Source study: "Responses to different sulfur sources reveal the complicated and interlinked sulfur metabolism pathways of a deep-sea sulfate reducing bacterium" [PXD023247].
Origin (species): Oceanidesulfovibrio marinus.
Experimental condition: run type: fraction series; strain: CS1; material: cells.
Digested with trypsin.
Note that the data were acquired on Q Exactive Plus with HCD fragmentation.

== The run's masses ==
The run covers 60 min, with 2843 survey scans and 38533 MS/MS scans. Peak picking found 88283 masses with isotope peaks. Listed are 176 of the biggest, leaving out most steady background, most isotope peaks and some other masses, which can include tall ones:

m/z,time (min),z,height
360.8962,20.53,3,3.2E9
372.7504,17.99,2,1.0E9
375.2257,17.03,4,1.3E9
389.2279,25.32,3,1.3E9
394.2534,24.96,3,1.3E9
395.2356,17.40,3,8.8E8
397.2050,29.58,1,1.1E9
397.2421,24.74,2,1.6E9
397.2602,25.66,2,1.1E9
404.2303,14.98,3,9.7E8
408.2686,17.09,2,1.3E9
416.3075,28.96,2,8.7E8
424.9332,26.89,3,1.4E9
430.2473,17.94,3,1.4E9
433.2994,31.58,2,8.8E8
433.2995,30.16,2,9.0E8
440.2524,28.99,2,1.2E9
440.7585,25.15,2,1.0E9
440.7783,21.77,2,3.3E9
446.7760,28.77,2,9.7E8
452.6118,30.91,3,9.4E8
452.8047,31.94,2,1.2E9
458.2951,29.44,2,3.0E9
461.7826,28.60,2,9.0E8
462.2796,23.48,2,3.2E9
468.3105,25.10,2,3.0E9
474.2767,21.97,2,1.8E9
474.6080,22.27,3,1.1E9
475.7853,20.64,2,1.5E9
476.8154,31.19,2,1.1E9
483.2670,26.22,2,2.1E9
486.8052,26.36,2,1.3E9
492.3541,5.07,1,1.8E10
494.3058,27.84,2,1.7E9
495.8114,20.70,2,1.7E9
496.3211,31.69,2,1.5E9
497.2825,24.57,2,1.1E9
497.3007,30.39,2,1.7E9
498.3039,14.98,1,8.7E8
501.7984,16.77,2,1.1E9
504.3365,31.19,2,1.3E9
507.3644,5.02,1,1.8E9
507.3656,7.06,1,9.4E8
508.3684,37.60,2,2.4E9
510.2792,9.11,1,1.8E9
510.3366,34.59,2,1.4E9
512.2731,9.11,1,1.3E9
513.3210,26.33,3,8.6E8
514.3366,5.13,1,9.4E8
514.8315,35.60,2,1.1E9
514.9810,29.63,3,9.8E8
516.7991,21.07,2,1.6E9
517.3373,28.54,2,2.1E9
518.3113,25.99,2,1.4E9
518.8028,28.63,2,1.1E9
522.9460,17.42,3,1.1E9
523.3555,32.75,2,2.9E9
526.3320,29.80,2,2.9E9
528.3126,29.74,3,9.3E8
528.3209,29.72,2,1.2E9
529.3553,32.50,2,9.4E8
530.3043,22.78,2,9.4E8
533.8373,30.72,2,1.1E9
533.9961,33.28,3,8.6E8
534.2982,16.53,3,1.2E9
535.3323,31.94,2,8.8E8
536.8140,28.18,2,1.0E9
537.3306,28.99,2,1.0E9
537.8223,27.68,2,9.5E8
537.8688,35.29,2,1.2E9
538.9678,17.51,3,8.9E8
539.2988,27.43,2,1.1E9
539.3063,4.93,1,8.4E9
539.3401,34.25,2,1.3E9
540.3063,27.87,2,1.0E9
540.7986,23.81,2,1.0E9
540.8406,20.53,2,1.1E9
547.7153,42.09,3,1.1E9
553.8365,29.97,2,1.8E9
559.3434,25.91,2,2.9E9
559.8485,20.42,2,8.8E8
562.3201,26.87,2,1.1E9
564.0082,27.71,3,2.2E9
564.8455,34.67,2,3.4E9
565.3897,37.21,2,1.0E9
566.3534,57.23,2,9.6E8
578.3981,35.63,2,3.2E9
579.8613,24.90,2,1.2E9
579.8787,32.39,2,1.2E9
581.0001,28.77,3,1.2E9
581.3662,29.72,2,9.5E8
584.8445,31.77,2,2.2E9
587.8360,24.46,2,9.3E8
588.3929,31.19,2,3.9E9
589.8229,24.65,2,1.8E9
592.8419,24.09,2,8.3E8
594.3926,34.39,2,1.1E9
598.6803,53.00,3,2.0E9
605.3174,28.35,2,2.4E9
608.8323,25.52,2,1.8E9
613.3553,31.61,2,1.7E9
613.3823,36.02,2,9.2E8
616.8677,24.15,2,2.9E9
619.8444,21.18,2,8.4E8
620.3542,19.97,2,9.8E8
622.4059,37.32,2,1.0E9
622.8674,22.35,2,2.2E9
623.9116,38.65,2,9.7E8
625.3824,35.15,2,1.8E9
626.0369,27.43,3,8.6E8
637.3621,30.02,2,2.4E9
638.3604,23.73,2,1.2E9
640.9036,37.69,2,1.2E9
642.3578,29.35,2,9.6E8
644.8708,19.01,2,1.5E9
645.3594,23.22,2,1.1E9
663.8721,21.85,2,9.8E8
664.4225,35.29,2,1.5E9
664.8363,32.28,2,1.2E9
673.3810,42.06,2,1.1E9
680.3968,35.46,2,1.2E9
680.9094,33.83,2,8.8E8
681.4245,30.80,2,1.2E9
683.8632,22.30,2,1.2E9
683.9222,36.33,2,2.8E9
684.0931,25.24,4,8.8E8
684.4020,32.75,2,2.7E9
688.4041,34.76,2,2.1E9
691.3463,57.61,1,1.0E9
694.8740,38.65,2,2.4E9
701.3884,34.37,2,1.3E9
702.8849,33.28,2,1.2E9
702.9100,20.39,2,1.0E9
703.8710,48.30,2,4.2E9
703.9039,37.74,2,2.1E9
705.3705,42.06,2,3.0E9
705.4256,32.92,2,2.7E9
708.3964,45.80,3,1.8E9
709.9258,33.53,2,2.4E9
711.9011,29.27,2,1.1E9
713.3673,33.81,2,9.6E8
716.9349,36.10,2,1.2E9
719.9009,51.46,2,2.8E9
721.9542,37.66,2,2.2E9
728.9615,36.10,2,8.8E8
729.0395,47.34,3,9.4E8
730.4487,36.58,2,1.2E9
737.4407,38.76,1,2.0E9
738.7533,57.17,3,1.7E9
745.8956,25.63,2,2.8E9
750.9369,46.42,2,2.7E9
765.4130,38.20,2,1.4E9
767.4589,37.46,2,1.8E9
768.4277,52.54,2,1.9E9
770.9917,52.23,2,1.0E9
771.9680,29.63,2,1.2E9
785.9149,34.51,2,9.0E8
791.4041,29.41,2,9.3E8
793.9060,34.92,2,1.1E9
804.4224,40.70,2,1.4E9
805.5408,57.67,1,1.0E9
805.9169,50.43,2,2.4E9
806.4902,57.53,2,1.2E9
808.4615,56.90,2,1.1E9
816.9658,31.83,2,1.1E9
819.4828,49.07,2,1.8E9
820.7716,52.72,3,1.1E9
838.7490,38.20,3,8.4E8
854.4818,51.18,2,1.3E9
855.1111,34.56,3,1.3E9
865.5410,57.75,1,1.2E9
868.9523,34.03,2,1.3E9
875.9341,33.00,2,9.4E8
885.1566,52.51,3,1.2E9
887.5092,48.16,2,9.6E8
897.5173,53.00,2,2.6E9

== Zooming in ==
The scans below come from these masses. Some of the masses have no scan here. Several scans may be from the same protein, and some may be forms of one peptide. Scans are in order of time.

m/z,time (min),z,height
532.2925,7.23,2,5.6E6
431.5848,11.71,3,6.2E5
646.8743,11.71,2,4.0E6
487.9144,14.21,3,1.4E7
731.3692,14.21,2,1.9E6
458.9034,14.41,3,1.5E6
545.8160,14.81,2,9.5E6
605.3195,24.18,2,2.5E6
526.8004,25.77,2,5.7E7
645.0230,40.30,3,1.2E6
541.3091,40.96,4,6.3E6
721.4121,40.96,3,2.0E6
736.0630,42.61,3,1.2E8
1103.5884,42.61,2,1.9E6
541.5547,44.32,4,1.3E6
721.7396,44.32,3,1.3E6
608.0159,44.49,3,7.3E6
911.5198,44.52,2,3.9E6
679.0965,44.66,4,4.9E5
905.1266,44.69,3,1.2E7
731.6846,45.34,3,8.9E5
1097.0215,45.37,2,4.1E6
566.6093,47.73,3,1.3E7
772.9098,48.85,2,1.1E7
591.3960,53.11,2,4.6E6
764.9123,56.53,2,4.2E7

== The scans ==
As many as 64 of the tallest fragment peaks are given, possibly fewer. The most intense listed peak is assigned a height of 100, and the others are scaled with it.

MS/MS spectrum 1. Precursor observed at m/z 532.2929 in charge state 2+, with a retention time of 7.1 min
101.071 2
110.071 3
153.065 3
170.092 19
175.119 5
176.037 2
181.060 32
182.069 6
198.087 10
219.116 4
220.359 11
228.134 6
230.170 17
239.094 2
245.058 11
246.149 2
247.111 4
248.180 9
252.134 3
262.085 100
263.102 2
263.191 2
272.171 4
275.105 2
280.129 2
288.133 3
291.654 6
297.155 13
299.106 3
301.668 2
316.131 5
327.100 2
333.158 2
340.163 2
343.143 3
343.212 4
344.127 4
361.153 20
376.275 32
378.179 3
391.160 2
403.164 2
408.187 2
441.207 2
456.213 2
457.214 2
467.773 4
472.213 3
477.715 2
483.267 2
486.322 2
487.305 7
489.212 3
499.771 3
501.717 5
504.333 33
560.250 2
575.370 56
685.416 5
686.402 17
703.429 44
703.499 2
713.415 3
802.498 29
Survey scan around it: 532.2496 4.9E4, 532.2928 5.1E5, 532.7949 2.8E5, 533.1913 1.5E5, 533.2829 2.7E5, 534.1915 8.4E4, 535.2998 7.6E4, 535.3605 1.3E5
Candidate: NM(ox)VQAQK(tmt) (prob. 0.99)
Source protein: Adenylate kinase (adk, A0A6P1ZIH6)
Ions assigned: 101.071 [imm. Q] | 198.087 [b2-64] | 219.116 [int M(ox)V-28] | 228.134 [int VQ] | 230.170 [whole tag] | 245.058 [b2-17] | 247.111 [int M(ox)V] | 262.085 [b2] | 297.155 [b3-64] | 333.158 [a3] | 343.143 [b3-18] | 344.127 [b3-17] | 361.153 [b3] | 376.275 [y1] | 486.322 [y2-18] | 487.305 [y2-17] | 489.212 [b4] | 504.333 [y2] | 560.250 [b5] | 575.370 [y3] | 685.416 [y4-18] | 686.402 [y4-17] | 703.429 [y4] | 802.498 [y5]

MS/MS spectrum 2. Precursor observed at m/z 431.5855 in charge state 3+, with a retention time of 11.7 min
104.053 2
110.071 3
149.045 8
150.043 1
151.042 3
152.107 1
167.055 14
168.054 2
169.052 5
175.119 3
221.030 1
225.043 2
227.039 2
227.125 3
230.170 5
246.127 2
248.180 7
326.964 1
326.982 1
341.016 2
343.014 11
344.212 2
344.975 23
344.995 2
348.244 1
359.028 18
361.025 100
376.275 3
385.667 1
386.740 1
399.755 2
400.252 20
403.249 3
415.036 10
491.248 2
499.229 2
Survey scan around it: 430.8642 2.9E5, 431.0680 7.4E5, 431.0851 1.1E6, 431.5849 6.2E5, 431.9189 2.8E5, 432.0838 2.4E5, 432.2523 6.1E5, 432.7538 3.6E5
Candidate: (tmt)-NM(ox)VQAQK(tmt) (prob. 0.90)
Source protein: Adenylate kinase (adk, A0A6P1ZIH6)
Ions assigned: 104.053 [imm. M] | 230.170 [whole tag] | 344.212 [b1] | 376.275 [y1] | 491.248 [b2]

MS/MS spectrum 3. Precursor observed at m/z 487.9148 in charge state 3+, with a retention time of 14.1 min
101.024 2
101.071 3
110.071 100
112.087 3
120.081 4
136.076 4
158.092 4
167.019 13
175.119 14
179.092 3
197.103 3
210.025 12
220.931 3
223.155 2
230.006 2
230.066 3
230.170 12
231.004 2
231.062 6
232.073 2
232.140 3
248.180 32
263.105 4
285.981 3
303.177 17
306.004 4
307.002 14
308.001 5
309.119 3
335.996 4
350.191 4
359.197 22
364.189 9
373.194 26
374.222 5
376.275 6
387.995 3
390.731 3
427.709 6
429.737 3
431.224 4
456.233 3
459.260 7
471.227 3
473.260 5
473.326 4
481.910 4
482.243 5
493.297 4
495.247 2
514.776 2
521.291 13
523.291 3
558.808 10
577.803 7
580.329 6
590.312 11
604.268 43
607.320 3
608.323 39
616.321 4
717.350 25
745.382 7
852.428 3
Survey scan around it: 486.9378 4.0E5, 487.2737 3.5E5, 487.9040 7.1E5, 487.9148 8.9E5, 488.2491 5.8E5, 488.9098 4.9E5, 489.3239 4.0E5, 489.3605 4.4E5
Candidate: (tmt)-SGFSHIDEQGR (prob. 0.99)
Source protein: Cyclic pyranopterin monophosphate synthase (moaC, A0A6P1ZH41)
Ions assigned: 101.071 [imm. Q] | 110.071 [imm. H] | 112.087 [imm. R-17] | 120.081 [imm. F] | 158.092 [y1-17] | 175.119 [y1] | 230.170 [whole tag] | 232.140 [y2] | 364.189 [b5-18^2] | 373.194 [b5^2] | 374.222 [b2] | 427.709 [y7^2] | 429.737 [b6^2] | 471.227 [y8^2] | 481.910 [parent-18^3] | 482.243 [parent-17^3] | 493.297 [a3] | 521.291 [b3] | 580.329 [a4] | 590.312 [b4-18] | 604.268 [y5] | 608.323 [b4] | 717.350 [y6] | 745.382 [b5]

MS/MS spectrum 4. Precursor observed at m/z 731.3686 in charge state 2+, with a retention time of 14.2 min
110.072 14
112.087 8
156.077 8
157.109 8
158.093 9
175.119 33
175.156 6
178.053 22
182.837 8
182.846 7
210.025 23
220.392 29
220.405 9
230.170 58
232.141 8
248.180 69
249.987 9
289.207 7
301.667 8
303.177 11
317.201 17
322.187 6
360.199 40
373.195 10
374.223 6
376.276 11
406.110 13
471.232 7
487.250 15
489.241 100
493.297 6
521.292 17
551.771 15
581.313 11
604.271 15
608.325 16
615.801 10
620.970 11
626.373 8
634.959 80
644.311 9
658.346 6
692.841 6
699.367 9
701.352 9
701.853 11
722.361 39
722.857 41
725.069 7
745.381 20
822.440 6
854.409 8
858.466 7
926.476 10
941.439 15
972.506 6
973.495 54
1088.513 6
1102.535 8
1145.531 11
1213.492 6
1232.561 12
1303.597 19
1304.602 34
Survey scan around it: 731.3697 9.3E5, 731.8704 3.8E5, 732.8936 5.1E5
Same neutral mass as scan 3, in a different charge state and at about the same time. Recurring here: scan 3's b2, b3, b4, b5, b5^2, y1, y2 and y5.
Candidate: (tmt)-SGFSHIDEQGR (prob. 0.99)
Source protein: Cyclic pyranopterin monophosphate synthase (moaC, A0A6P1ZH41)
Ions assigned: 110.072 [imm. H] | 112.087 [imm. R-17] | 157.109 [y1-18] | 158.093 [y1-17] | 175.119 [y1] | 230.170 [whole tag] | 232.141 [y2] | 289.207 [a1] | 317.201 [b1] | 360.199 [y3] | 373.195 [b5^2] | 374.223 [b2] | 471.232 [y4-18] | 487.250 [b7^2] | 489.241 [y4] | 493.297 [a3] | 521.292 [b3] | 551.771 [b8^2] | 604.271 [y5] | 608.325 [b4] | 615.801 [b9^2] | 644.311 [b10^2] | 722.361 [parent-18^2] | 722.857 [parent-17^2] | 745.381 [b5] | 854.409 [y7] | 858.466 [b6] | 941.439 [y8] | 973.495 [b7] | 1088.513 [y9] | 1102.535 [b8] | 1145.531 [y10]

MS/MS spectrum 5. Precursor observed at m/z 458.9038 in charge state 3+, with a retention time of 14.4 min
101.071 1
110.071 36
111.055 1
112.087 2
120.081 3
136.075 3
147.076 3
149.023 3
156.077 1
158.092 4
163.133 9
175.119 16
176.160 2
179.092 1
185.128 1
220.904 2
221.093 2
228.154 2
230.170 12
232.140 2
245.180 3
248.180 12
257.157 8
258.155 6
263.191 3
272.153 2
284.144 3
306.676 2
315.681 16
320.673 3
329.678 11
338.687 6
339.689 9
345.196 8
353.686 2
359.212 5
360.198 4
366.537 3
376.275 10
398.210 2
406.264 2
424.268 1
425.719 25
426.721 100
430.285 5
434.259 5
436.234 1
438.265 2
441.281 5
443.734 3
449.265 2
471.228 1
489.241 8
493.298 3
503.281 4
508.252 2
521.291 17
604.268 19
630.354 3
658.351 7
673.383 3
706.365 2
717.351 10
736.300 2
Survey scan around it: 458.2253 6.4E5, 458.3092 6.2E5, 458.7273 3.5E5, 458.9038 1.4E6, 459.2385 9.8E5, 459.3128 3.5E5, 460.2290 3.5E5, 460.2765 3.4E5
Compared with scan 3, this peptide measures about 87.03 Da lighter. Recurring here: that scan's y1, y2, y5, y6 and y8^2. Shifted by that mass, divided by the ion's charge: scan 3's b3 to 434.259 (b2 here), b4 to 521.291 (b3 here), b5 to 658.351 (b4 here), b5^2 to 329.678 (b4^2 here).
Candidate: (tmt)-GFSHIDEQGR (prob. 0.99)
Source protein: Cyclic pyranopterin monophosphate synthase (moaC, A0A6P1ZH41)
Ions assigned: 101.071 [imm. Q] | 110.071 [imm. H] | 112.087 [imm. R-17] | 120.081 [imm. F] | 158.092 [y1-17] | 175.119 [y1] | 230.170 [whole tag] | 232.140 [y2] | 320.673 [b4-18^2] | 329.678 [b4^2] | 360.198 [y3] | 406.264 [a2] | 434.259 [b2] | 443.734 [b6^2] | 471.228 [y8^2] | 489.241 [y4] | 493.298 [a3] | 503.281 [b3-18] | 508.252 [b7^2] | 521.291 [b3] | 604.268 [y5] | 630.354 [a4] | 658.351 [b4] | 717.351 [y6]

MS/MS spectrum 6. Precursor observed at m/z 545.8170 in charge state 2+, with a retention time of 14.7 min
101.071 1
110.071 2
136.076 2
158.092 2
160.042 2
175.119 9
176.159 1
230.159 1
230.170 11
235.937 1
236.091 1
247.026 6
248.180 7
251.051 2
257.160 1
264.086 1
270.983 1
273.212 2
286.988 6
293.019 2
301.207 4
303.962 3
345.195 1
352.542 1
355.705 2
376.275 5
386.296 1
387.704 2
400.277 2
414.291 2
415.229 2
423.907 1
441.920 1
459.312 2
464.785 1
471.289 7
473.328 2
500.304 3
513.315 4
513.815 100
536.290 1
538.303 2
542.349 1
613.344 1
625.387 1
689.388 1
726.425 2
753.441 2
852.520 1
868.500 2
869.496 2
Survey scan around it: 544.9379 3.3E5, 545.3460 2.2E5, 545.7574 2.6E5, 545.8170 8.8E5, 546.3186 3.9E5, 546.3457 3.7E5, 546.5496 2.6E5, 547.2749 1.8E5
Candidate: (tmt)-AIAGM(ox)QVR (prob. 0.90)
Source protein: Cyclic pyranopterin monophosphate synthase (moaC, A0A6P1ZH41)
Ions assigned: 101.071 [imm. Q] | 158.092 [y1-17] | 175.119 [y1] | 230.170 [whole tag] | 257.160 [y2-17] | 273.212 [a1] | 301.207 [b1] | 386.296 [a2] | 414.291 [b2] | 513.815 [parent-64^2] | 542.349 [b4] | 613.344 [y6-64] | 625.387 [b5-64] | 689.388 [b5] | 726.425 [y7-64] | 753.441 [b6-64]

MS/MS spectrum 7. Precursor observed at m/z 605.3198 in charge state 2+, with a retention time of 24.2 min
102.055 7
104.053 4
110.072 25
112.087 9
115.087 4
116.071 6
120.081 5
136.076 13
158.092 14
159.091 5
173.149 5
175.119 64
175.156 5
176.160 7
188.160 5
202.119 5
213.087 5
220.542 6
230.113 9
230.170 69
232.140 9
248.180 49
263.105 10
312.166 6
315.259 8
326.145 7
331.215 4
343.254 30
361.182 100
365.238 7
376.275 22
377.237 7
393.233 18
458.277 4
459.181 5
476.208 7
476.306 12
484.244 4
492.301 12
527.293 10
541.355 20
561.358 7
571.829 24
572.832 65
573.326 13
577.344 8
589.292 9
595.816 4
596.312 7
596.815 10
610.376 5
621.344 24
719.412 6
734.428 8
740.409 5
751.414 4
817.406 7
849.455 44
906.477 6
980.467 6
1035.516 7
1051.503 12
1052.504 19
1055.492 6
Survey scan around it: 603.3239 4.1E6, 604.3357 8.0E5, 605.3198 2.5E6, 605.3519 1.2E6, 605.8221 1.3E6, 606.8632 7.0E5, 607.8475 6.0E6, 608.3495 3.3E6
Candidate: (tmt)-YVELDGER (prob. 0.99)
Source protein: Adenylate kinase (adk, A0A6P1ZIH6)
Ions assigned: 102.055 [imm. E] | 112.087 [imm. R-17] | 136.076 [imm. Y] | 158.092 [y1-17] | 175.119 [y1] | 230.170 [whole tag] | 361.182 [y3] | 365.238 [a1] | 393.233 [b1] | 459.181 [y4-17] | 476.208 [y4] | 492.301 [b2] | 589.292 [y5] | 596.312 [parent-18^2] | 596.815 [parent-18^2 isotope] | 621.344 [b3] | 734.428 [b4] | 817.406 [y7] | 849.455 [b5] | 906.477 [b6] | 1035.516 [b7]

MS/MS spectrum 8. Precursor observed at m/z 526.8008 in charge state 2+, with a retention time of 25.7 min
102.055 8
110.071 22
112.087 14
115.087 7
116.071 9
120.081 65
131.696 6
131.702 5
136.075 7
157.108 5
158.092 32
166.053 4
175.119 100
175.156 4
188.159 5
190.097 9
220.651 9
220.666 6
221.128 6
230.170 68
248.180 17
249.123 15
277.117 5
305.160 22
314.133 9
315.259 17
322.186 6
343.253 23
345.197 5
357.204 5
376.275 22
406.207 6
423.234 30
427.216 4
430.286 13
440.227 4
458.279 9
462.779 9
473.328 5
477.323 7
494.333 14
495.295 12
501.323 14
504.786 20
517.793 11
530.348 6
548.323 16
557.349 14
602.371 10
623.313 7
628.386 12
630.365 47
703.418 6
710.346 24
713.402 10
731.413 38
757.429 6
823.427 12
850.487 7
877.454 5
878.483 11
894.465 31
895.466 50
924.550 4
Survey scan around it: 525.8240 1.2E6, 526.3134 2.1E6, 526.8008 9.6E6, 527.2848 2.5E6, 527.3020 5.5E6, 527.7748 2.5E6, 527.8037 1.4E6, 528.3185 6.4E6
Candidate: (tmt)-LSAETFR (prob. 0.99)
Source protein: Cyclic pyranopterin monophosphate synthase (moaC, A0A6P1ZH41)
Ions assigned: 102.055 [imm. E] | 112.087 [imm. R-17] | 120.081 [imm. F] | 157.108 [y1-18] | 158.092 [y1-17] | 175.119 [y1] | 221.128 [int TF-28] | 230.170 [whole tag] | 249.123 [int TF] | 305.160 [y2-17] | 315.259 [a1] | 322.186 [y2] | 343.253 [b1] | 406.207 [y3-17] | 423.234 [y3] | 430.286 [b2] | 473.328 [a3] | 501.323 [b3] | 517.793 [parent-18^2] | 602.371 [a4] | 623.313 [y5] | 630.365 [b4] | 703.418 [a5] | 710.346 [y6] | 713.402 [b5-18] | 731.413 [b5] | 850.487 [a6] | 878.483 [b6]

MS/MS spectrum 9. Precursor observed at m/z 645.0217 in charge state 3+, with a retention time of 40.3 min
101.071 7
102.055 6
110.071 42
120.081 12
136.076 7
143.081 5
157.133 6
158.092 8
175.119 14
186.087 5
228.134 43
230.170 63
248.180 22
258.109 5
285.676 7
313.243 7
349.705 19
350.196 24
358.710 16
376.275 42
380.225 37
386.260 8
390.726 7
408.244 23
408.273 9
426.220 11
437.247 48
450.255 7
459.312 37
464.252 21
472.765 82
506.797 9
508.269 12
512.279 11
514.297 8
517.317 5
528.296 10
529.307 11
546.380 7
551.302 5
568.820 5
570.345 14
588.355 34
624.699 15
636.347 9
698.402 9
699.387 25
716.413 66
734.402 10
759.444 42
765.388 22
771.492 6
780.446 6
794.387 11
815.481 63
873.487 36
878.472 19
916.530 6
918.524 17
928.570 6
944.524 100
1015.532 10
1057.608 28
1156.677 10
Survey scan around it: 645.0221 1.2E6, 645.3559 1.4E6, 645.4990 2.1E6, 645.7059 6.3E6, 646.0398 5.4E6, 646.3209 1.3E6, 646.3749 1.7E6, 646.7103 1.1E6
Candidate: DK(tmt)FNLAHIESGGIFR (prob. 0.85); or anything else (prob. 0.15)
Source protein: Adenylate kinase (adk, A0A6P1ZIH6)
Ions assigned: 102.055 [imm. E] | 110.071 [imm. H] | 120.081 [imm. F] | 158.092 [y1-17] | 175.119 [y1] | 230.170 [whole tag] | 508.269 [y9^2] | 528.296 [b7^2] | 636.347 [y6] | 734.402 [b4] | 765.388 [y7] | 878.472 [y8] | 918.524 [b6] | 1015.532 [y9]

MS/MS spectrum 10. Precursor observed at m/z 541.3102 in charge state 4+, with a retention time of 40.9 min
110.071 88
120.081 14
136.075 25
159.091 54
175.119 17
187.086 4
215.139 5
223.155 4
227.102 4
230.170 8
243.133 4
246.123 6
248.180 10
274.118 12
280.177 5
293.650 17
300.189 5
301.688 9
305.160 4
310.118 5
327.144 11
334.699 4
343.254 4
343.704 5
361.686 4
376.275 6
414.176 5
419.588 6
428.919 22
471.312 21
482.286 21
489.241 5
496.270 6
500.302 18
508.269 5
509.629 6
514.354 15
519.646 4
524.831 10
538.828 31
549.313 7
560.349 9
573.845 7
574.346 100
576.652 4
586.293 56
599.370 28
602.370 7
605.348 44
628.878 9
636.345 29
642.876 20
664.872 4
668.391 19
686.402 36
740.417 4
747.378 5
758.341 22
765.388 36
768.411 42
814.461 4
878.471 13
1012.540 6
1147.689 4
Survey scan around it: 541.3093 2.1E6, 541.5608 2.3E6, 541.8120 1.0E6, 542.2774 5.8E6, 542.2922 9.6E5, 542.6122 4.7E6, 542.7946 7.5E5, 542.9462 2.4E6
Compared with scan 9, the neutral mass is about 229.17 Da heavier. Recurring here: scan 9's y1, y6, y7, y8 and y9^2. Shifted by that mass, divided by the ion's charge: scan 9's b6 to 1147.689, b7^2 to 642.876.
Candidate: (tmt)-DK(tmt)FNLAHIESGGIFR (prob. 0.99)
Source protein: Adenylate kinase (adk, A0A6P1ZIH6)
Ions assigned: 110.071 [imm. H] | 120.081 [imm. F] | 175.119 [y1] | 215.139 [int IE-28] | 230.170 [whole tag] | 243.133 [int IE] | 305.160 [y2-17] | 428.919 [b7^3] | 482.286 [b4^2] | 508.269 [y9^2] | 509.629 [b9^3] | 538.828 [b5^2] | 549.313 [y5] | 574.346 [b6^2] | 576.652 [b12^3] | 636.345 [y6] | 642.876 [b7^2] | 747.378 [y7-18] | 765.388 [y7] | 878.471 [y8] | 1147.689 [b6]

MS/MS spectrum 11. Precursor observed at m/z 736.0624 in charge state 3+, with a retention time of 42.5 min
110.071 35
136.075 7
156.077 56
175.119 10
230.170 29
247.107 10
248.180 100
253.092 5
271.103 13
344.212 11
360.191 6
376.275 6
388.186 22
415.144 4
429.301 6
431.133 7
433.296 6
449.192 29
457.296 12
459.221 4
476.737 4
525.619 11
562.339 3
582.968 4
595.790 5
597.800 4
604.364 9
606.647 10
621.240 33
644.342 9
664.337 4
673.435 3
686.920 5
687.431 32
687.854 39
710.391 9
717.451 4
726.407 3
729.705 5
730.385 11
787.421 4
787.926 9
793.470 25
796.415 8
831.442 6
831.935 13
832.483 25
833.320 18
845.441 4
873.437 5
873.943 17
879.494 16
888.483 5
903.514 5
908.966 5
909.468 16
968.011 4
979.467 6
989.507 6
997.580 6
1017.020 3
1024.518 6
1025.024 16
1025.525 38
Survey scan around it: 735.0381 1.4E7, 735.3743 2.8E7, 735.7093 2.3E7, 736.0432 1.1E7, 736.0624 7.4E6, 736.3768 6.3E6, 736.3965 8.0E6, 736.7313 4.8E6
Candidate: (tmt)-NIFIDAIK(tmt)PDGDNC(cam)R (prob. 0.99)
Source protein: Adenylate kinase (adk, A0A6P1ZIH6)
Ions assigned: 175.119 [y1] | 230.170 [whole tag] | 344.212 [b1] | 429.301 [a2] | 449.192 [y3] | 457.296 [b2] | 595.790 [y8^2] | 604.364 [b3] | 621.240 [y5] | 687.431 [b8^2] | 687.854 [y10^2] | 717.451 [b4] | 730.385 [parent-17^3] | 793.470 [b10^2] | 832.483 [b5] | 833.320 [y7] | 879.494 [b12^2] | 903.514 [b6]

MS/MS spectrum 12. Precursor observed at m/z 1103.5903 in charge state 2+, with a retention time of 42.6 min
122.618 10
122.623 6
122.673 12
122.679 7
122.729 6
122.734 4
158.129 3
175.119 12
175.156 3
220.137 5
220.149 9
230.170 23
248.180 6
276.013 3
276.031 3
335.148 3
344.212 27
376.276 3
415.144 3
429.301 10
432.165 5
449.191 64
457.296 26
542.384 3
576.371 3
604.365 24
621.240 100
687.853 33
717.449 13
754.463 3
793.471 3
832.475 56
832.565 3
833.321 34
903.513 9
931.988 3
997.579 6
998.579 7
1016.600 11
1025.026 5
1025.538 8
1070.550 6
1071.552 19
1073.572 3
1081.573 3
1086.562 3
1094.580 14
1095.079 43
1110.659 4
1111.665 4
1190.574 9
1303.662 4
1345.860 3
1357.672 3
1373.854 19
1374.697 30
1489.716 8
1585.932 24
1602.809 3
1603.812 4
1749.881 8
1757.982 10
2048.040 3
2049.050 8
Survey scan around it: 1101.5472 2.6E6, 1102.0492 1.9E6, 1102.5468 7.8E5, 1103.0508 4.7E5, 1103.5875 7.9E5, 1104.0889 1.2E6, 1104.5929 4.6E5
Same neutral mass as scan 11, at another charge and at about the same time. The peaks in common include scan 11's b5, b6, b10^2, y1, y3, y5, y7 and y10^2.
Candidate: (tmt)-NIFIDAIK(tmt)PDGDNC(cam)R (prob. 0.99)
Source protein: Adenylate kinase (adk, A0A6P1ZIH6)
Ions assigned: 175.119 [y1] | 230.170 [whole tag] | 335.148 [y2] | 344.212 [b1] | 429.301 [a2] | 432.165 [y3-17] | 449.191 [y3] | 457.296 [b2] | 542.384 [int AIK(tmt)] | 576.371 [a3] | 604.365 [b3] | 621.240 [y5] | 687.853 [y10^2] | 717.449 [b4] | 793.471 [b10^2] | 832.475 [b5] | 833.321 [y7] | 903.513 [b6] | 931.988 [y14^2] | 998.579 [b7-18] | 1016.600 [b7] | 1094.580 [parent-18^2] | 1095.079 [parent-17^2] | 1190.574 [y8] | 1303.662 [y9] | 1345.860 [a8] | 1357.672 [y10-17] | 1373.854 [b8] | 1374.697 [y10] | 1489.716 [y11] | 1585.932 [b10] | 1602.809 [y12] | 1603.812 [y12 isotope] | 1749.881 [y13] | 1757.982 [b12]

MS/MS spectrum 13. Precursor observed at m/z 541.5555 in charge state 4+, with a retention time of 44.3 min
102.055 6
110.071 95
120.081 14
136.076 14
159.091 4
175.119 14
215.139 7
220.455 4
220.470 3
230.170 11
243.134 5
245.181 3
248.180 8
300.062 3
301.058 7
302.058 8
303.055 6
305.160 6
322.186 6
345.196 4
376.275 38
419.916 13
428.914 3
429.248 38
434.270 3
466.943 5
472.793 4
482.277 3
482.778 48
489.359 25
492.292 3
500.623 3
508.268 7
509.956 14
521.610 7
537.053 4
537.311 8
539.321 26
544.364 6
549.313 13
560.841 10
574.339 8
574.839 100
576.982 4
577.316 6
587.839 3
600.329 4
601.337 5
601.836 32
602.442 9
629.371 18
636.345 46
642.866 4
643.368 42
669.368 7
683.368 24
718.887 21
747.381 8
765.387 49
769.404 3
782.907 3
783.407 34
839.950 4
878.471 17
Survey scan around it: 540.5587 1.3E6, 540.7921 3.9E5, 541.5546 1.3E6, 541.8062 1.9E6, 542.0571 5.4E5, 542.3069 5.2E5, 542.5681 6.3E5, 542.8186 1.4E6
Against scan 10, the neutral mass is about 0.98 Da heavier. Shared peaks include that scan's y1, y5, y6, y7, y8 and y9^2. Shifted by that mass, divided by the ion's charge: scan 10's b4^2 to 482.778, b5^2 to 539.321, b6^2 to 574.839, b7^2 to 643.368, b7^3 to 429.248.
Candidate: (tmt)-DK(tmt)FN(deam)LAHIESGGIFR (prob. 0.95)
Source protein: Adenylate kinase (adk, A0A6P1ZIH6)
Ions assigned: 102.055 [imm. E] | 110.071 [imm. H] | 120.081 [imm. F] | 175.119 [y1] | 215.139 [int IE-28] | 230.170 [whole tag] | 243.134 [int IE] | 305.160 [y2-17] | 322.186 [y2] | 345.196 [b1] | 429.248 [b7^3] | 466.943 [b8^3] | 482.778 [b4^2] | 492.292 [y4] | 508.268 [y9^2] | 509.956 [b9^3] | 537.053 [parent-18^4] | 539.321 [b5^2] | 549.313 [y5] | 574.839 [b6^2] | 576.982 [b12^3] | 577.316 [b12^3 isotope] | 600.329 [y11^2] | 636.345 [y6] | 643.368 [b7^2] | 747.381 [y7-18] | 765.387 [y7] | 878.471 [y8]

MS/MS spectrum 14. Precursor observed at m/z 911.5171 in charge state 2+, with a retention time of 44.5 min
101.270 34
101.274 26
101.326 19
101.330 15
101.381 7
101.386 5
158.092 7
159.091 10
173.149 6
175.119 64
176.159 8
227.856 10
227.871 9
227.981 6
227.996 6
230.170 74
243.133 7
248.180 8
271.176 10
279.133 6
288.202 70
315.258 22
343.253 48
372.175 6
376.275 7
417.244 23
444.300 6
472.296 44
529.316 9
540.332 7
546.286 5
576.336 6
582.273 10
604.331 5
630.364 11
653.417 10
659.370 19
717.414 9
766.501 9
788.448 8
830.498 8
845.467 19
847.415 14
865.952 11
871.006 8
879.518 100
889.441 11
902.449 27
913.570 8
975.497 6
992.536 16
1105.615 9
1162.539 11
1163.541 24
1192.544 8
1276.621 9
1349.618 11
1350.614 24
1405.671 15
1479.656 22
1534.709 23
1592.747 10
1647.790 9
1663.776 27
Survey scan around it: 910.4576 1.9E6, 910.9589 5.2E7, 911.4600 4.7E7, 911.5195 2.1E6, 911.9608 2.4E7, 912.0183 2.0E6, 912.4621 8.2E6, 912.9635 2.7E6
Candidate: (tmt)-M(ox)NILIFGPNGSGK(tmt) (prob. 0.90)
Source protein: Adenylate kinase (adk, A0A6P1ZIH6)
Ions assigned: 230.170 [whole tag] | 376.275 [y1] | 540.332 [b3-64] | 576.336 [a3] | 604.331 [b3] | 653.417 [b4-64] | 717.414 [b4] | 766.501 [b5-64] | 788.448 [y6] | 830.498 [b5] | 845.467 [y7] | 879.518 [parent-64^2] | 913.570 [b6-64] | 992.536 [y8] | 1105.615 [y9]
Looks chimeric with: (tmt)-LEGTGC(cam)WELEELR (2+), giving 175.119 [y1] | 288.202 [y2] | 417.244 [y3] | 472.296 [b2] | 529.316 [b3] | 546.286 [y4] | 630.364 [b4] | 659.370 [y5] | 847.415 [b6] | 1162.539 [b8] | 1349.618 [y11]

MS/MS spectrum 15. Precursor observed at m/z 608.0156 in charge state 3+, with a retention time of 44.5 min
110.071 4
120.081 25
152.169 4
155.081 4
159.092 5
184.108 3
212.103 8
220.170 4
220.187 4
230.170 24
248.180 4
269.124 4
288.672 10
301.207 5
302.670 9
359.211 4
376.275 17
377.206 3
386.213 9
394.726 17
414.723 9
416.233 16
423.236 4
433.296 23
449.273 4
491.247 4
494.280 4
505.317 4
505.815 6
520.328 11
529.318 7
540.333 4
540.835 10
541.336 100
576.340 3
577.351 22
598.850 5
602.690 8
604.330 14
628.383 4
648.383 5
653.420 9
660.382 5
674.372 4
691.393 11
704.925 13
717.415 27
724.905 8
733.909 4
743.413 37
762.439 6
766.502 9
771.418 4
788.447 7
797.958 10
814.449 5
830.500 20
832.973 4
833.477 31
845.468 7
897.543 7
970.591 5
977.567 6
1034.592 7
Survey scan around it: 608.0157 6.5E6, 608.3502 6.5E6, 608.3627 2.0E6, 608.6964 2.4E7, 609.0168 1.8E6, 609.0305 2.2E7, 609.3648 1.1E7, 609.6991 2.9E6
Same neutral mass as scan 14, at another charge and at about the same time. Shared peaks include that scan's b3, b4, b5, y1, y6 and y7.
Candidate: (tmt)-M(ox)NILIFGPNGSGK(tmt) (prob. 0.99)
Source protein: Adenylate kinase (adk, A0A6P1ZIH6)
Ions assigned: 120.081 [imm. F] | 230.170 [whole tag] | 269.124 [int GPN] | 376.275 [y1] | 377.206 [b1] | 386.213 [y6-17^2] | 394.726 [y6^2] | 414.723 [y7-17^2] | 423.236 [y7^2] | 433.296 [y2] | 491.247 [b2] | 520.328 [y3] | 540.333 [b3-64] | 576.340 [a3] | 577.351 [y4] | 604.330 [b3] | 653.420 [b4-64] | 674.372 [y5-17] | 691.393 [y5] | 717.415 [b4] | 766.502 [b5-64] | 771.418 [y6-17] | 788.447 [y6] | 830.500 [b5] | 845.468 [y7] | 970.591 [b7-64] | 977.567 [b6] | 1034.592 [b7]

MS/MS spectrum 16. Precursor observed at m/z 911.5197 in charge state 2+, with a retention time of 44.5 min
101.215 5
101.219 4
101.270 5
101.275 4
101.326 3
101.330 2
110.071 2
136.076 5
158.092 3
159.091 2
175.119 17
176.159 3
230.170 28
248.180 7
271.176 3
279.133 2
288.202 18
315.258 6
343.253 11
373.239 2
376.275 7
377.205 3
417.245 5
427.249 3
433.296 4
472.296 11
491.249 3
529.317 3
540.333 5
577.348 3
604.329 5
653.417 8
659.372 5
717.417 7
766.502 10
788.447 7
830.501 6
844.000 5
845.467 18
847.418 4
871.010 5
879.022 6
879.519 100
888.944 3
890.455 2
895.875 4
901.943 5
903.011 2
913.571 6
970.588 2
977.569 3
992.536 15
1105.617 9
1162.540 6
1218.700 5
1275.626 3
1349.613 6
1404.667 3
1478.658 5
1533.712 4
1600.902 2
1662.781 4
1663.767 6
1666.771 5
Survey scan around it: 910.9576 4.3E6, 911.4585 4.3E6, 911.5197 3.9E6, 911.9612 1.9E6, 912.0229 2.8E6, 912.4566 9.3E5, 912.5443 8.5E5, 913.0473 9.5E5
The same neutral mass as scan 15, in a different charge state and at about the same time. Shared peaks include that scan's b4, b5, b6, y1, y2, y4, y6 and y7.
Candidate: (tmt)-M(ox)NILIFGPNGSGK(tmt) (prob. 0.99)
Source protein: Adenylate kinase (adk, A0A6P1ZIH6)
Ions assigned: 230.170 [whole tag] | 376.275 [y1] | 377.205 [b1] | 427.249 [b2-64] | 433.296 [y2] | 491.249 [b2] | 540.333 [b3-64] | 577.348 [y4] | 604.329 [b3] | 653.417 [b4-64] | 717.417 [b4] | 766.502 [b5-64] | 788.447 [y6] | 830.501 [b5] | 845.467 [y7] | 879.519 [parent-64^2] | 903.011 [parent-17^2] | 913.571 [b6-64] | 970.588 [b7-64] | 977.569 [b6] | 992.536 [y8] | 1105.617 [y9] | 1218.700 [y10]
Looks chimeric with: (tmt)-LEGTGC(cam)WELEELR (2+), giving 175.119 [y1] | 288.202 [y2] | 417.245 [y3] | 472.296 [b2] | 529.317 [b3] | 659.372 [y5] | 847.418 [b6] | 1162.540 [b8] | 1275.626 [b9] | 1349.613 [y11] | 1404.667 [b10] | 1478.658 [y12] | 1533.712 [b11]

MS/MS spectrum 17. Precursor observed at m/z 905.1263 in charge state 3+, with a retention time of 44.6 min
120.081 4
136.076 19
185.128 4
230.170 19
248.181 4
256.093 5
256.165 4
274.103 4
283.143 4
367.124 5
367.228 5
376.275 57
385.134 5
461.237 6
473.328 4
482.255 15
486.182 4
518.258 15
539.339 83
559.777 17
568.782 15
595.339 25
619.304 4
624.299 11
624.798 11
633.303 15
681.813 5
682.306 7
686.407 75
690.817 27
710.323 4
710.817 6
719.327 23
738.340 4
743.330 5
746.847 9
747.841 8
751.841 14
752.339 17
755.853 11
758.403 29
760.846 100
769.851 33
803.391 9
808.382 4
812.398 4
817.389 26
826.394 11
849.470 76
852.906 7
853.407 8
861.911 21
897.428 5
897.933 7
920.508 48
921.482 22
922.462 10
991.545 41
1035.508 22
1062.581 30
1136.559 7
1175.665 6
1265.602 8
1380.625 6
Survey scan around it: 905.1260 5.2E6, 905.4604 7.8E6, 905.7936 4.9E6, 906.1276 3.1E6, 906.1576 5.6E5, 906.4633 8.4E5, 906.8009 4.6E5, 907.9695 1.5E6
Candidate: (tmt)-HDIYYNTEDGTLAAAYFYK(tmt) (prob. 0.99)
Source protein: Adenylate kinase (adk, A0A6P1ZIH6)
Ions assigned: 120.081 [imm. F] | 136.076 [imm. Y] | 185.128 [int LA] | 230.170 [whole tag] | 256.093 [int DGT-18] | 256.165 [int LAA] | 274.103 [int DGT] | 367.228 [b1] | 376.275 [y1] | 461.237 [b5^2] | 482.255 [b2] | 518.258 [b6^2] | 539.339 [y2] | 559.777 [b7-18^2] | 568.782 [b7^2] | 595.339 [b3] | 624.299 [b8-18^2] | 624.798 [b8-18^2 isotope] | 633.303 [b8^2] | 681.813 [b9-18^2] | 682.306 [b9-17^2] | 686.407 [y3] | 690.817 [b9^2] | 710.323 [b10-18^2] | 710.817 [b10-17^2] | 719.327 [b10^2] | 758.403 [b4] | 760.846 [b11-18^2] | 769.851 [b11^2] | 817.389 [b12-18^2] | 826.394 [b12^2] | 849.470 [y4] | 852.906 [b13-18^2] | 853.407 [b13-18^2 isotope] | 861.911 [b13^2] | 897.428 [b14^2] | 897.933 [b14^2 isotope] | 920.508 [y5] | 991.545 [y6] | 1035.508 [b6] | 1062.581 [y7] | 1136.559 [b7] | 1175.665 [y8] | 1265.602 [b8] | 1380.625 [b9]

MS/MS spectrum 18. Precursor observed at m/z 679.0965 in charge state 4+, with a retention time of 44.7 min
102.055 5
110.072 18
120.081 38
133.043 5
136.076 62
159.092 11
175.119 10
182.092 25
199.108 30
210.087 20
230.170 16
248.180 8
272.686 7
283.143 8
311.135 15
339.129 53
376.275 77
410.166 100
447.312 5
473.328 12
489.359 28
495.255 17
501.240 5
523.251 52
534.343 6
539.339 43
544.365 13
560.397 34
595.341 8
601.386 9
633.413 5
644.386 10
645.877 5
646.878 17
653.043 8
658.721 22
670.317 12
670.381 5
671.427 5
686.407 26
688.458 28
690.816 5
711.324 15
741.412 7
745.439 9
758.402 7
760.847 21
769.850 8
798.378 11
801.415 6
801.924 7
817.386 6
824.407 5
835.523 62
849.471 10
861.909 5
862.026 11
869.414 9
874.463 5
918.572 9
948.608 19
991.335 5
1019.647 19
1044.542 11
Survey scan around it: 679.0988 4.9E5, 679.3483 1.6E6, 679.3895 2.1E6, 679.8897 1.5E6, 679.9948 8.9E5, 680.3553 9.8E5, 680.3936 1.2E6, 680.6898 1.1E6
The same neutral mass as scan 17, at another charge and at about the same time. The peaks in common include scan 17's b4, b9^2, b11^2, b13^2, y1, y2, y3 and y4.
Candidate: (tmt)-HDIYYNTEDGTLAAAYFYK(tmt) (prob. 0.99)
Source protein: Adenylate kinase (adk, A0A6P1ZIH6)
Ions assigned: 102.055 [imm. E] | 110.072 [imm. H] | 120.081 [imm. F] | 136.076 [imm. Y] | 230.170 [whole tag] | 376.275 [y1] | 539.339 [y2] | 595.341 [b3] | 686.407 [y3] | 690.816 [b9^2] | 758.402 [b4] | 760.847 [b11-18^2] | 769.850 [b11^2] | 817.386 [b12-18^2] | 849.471 [y4] | 861.909 [b13^2]

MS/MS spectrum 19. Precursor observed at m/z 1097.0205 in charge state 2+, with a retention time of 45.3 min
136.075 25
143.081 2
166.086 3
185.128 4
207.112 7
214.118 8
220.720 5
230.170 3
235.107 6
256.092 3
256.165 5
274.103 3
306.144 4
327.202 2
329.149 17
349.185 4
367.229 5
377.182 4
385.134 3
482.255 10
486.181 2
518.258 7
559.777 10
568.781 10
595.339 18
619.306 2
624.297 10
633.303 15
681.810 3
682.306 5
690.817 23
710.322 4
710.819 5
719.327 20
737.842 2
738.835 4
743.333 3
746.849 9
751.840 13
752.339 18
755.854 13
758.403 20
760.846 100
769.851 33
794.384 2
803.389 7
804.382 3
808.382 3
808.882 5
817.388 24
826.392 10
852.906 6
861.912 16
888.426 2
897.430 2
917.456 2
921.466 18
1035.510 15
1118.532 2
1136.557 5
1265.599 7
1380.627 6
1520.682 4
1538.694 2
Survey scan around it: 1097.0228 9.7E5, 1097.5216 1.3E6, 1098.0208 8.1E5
Compared with scan 18, this peptide measures about 520.33 Da lighter. The peaks in common include scan 18's b3, b4, b9^2, b11^2 and b13^2. Moved by the same mass: that scan's y4 to 329.149 (y2 here).
Candidate: (tmt)-HDIYYNTEDGTLAAAYF (prob. 0.99)
Source protein: Adenylate kinase (adk, A0A6P1ZIH6)
Ions assigned: 136.075 [imm. Y] | 143.081 [int AA] | 166.086 [y1] | 185.128 [int LA] | 207.112 [int AY-28] | 214.118 [int AAA] | 230.170 [whole tag] | 235.107 [int AY] | 256.092 [int DGT-18] | 256.165 [int LAA] | 274.103 [int DGT] | 306.144 [int AAY] | 327.202 [int LAAA] | 329.149 [y2] | 367.229 [b1] | 377.182 [int AAAY] | 482.255 [b2] | 595.339 [b3] | 624.297 [b8-18^2] | 633.303 [b8^2] | 681.810 [b9-18^2] | 682.306 [b9-17^2] | 690.817 [b9^2] | 710.322 [b10-18^2] | 710.819 [b10-17^2] | 719.327 [b10^2] | 758.403 [b4] | 760.846 [b11-18^2] | 769.851 [b11^2] | 817.388 [b12-18^2] | 826.392 [b12^2] | 852.906 [b13-18^2] | 861.912 [b13^2] | 888.426 [b14-18^2] | 897.430 [b14^2] | 921.466 [b5] | 1035.510 [b6] | 1136.557 [b7] | 1265.599 [b8] | 1380.627 [b9] | 1520.682 [b11-18] | 1538.694 [b11]

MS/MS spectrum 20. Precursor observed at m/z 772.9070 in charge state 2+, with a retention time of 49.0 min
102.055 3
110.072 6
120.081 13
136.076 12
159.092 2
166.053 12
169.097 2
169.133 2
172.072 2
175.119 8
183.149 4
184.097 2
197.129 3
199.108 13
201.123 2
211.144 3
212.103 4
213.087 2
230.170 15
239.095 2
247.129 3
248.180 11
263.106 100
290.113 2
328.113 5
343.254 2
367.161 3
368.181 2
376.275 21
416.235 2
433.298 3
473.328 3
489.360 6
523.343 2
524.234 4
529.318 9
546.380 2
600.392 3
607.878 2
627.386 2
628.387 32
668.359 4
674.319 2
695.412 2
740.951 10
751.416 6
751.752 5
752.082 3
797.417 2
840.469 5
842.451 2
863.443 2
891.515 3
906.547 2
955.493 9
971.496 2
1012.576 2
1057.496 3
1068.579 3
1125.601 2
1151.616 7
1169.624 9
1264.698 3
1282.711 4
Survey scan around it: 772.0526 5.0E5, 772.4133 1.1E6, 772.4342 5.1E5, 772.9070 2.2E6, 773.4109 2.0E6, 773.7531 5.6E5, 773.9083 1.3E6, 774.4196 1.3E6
Candidate: (tmt)-GELVPDDITIPM(ox) (prob. 0.99)
Source protein: Adenylate kinase (adk, A0A6P1ZIH6)
Ions assigned: 102.055 [imm. E] | 166.053 [y1] | 169.133 [int VP-28] | 183.149 [int IP-28] | 197.129 [int VP] | 199.108 [y2-64] | 211.144 [int IP] | 213.087 [int PD] | 230.170 [whole tag] | 263.106 [y2] | 328.113 [int PDD] | 416.235 [b2] | 529.318 [b3] | 600.392 [a4] | 628.387 [b4] | 840.469 [b6] | 955.493 [b7] | 1068.579 [b8] | 1151.616 [b9-18] | 1169.624 [b9] | 1264.698 [b10-18] | 1282.711 [b10]

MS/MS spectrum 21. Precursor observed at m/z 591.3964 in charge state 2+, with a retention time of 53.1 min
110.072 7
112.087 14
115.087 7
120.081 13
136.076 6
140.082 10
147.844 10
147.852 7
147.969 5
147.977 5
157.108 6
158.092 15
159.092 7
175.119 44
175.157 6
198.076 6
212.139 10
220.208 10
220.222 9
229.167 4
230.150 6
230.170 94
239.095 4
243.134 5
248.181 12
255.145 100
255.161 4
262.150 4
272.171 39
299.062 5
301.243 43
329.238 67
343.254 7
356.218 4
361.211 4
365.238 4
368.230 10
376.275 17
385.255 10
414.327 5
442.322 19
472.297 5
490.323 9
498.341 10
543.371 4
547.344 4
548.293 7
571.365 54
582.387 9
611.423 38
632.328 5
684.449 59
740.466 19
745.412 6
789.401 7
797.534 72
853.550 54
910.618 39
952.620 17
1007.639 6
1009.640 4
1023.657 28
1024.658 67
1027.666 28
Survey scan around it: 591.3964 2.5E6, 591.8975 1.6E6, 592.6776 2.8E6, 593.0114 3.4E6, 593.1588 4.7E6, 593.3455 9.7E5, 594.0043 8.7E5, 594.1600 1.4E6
Candidate: (tmt)-VIEILLPR (prob. 0.99)
Source protein: Adenylate kinase (adk, A0A6P1ZIH6)
Ions assigned: 112.087 [imm. R-17] | 157.108 [y1-18] | 158.092 [y1-17] | 175.119 [y1] | 230.170 [whole tag] | 243.134 [int IE] | 255.145 [y2-17] | 272.171 [y2] | 301.243 [a1] | 329.238 [b1] | 356.218 [int IEI] | 368.230 [y3-17] | 385.255 [y3] | 414.327 [a2] | 442.322 [b2] | 498.341 [y4] | 543.371 [a3] | 571.365 [b3] | 582.387 [parent-18^2] | 611.423 [y5] | 684.449 [b4] | 740.466 [y6] | 797.534 [b5] | 853.550 [y7] | 910.618 [b6]

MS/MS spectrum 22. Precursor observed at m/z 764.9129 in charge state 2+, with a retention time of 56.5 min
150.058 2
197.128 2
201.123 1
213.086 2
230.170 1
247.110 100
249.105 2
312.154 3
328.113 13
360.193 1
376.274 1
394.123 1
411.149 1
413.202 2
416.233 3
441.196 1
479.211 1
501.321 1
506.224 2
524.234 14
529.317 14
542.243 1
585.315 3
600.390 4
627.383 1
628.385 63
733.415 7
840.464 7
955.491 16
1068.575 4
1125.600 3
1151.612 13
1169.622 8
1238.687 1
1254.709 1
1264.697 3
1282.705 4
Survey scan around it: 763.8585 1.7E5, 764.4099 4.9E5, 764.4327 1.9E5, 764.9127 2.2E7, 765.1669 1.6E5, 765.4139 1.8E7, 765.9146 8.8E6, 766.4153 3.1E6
Relative to scan 20, this peptide measures about 15.99 Da lighter. Recurring here: that scan's b2, b3, b4, b6, b7, b8, b9 and b10. Moved by the same mass: that scan's y2 to 247.110.
Candidate: (tmt)-GELVPDDITIPM (prob. 0.99)
Source protein: Adenylate kinase (adk, A0A6P1ZIH6)
Ions assigned: 150.058 [y1] | 197.128 [int VP] | 213.086 [int PD] | 230.170 [whole tag] | 247.110 [y2] | 312.154 [int VPD] | 328.113 [int PDD] | 360.193 [y3] | 416.233 [b2] | 441.196 [int PDDI] | 501.321 [a3] | 529.317 [b3] | 542.243 [int PDDIT] | 600.390 [a4] | 628.385 [b4] | 840.464 [b6] | 955.491 [b7] | 1068.575 [b8] | 1151.612 [b9-18] | 1169.622 [b9] | 1254.709 [a10] | 1264.697 [b10-18] | 1282.705 [b10]

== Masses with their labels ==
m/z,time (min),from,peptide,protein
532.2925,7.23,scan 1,NM(ox)VQAQK(tmt),adk
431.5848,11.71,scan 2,(tmt)-NM(ox)VQAQK(tmt),adk
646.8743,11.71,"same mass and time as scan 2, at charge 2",(tmt)-NM(ox)VQAQK(tmt),adk
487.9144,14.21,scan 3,(tmt)-SGFSHIDEQGR,moaC
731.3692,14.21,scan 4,(tmt)-SGFSHIDEQGR,moaC
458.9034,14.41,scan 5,(tmt)-GFSHIDEQGR,moaC
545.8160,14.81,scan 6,(tmt)-AIAGM(ox)QVR,moaC
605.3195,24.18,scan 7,(tmt)-YVELDGER,adk
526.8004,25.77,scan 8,(tmt)-LSAETFR,moaC
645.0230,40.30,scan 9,DK(tmt)FNLAHIESGGIFR,adk
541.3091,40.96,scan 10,(tmt)-DK(tmt)FNLAHIESGGIFR,adk
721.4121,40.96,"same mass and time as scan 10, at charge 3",(tmt)-DK(tmt)FNLAHIESGGIFR,adk
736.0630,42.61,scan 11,(tmt)-NIFIDAIK(tmt)PDGDNC(cam)R,adk
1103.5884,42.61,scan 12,(tmt)-NIFIDAIK(tmt)PDGDNC(cam)R,adk
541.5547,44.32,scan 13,(tmt)-DK(tmt)FN(deam)LAHIESGGIFR,adk
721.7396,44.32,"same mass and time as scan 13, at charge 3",(tmt)-DK(tmt)FN(deam)LAHIESGGIFR,adk
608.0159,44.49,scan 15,(tmt)-M(ox)NILIFGPNGSGK(tmt),adk
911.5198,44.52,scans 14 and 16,(tmt)-M(ox)NILIFGPNGSGK(tmt),adk
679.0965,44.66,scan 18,(tmt)-HDIYYNTEDGTLAAAYFYK(tmt),adk
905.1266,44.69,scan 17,(tmt)-HDIYYNTEDGTLAAAYFYK(tmt),adk
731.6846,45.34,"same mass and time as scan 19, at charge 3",(tmt)-HDIYYNTEDGTLAAAYF,adk
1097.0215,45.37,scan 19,(tmt)-HDIYYNTEDGTLAAAYF,adk
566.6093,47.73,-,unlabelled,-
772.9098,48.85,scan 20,(tmt)-GELVPDDITIPM(ox),adk
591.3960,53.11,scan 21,(tmt)-VIEILLPR,adk
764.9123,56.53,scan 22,(tmt)-GELVPDDITIPM,adk

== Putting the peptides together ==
- Scans 1, 2, 7, 9, 10, 11, 12, 13, 14, 15, 16, 17, 18, 19, 20, 21 and 22: 9 peptides of Adenylate kinase (adk, A0A6P1ZIH6). These scans cover residues 1-13, 22-36, 56-67, 88-94, 109-116, 138-152, 174-192 and 202-209 of its 223 residues.
- Scans 3, 4, 5, 6 and 8: 4 peptides of Cyclic pyranopterin monophosphate synthase (moaC, A0A6P1ZH41). These scans cover residues 2-12 and 28-42 of its 168 residues.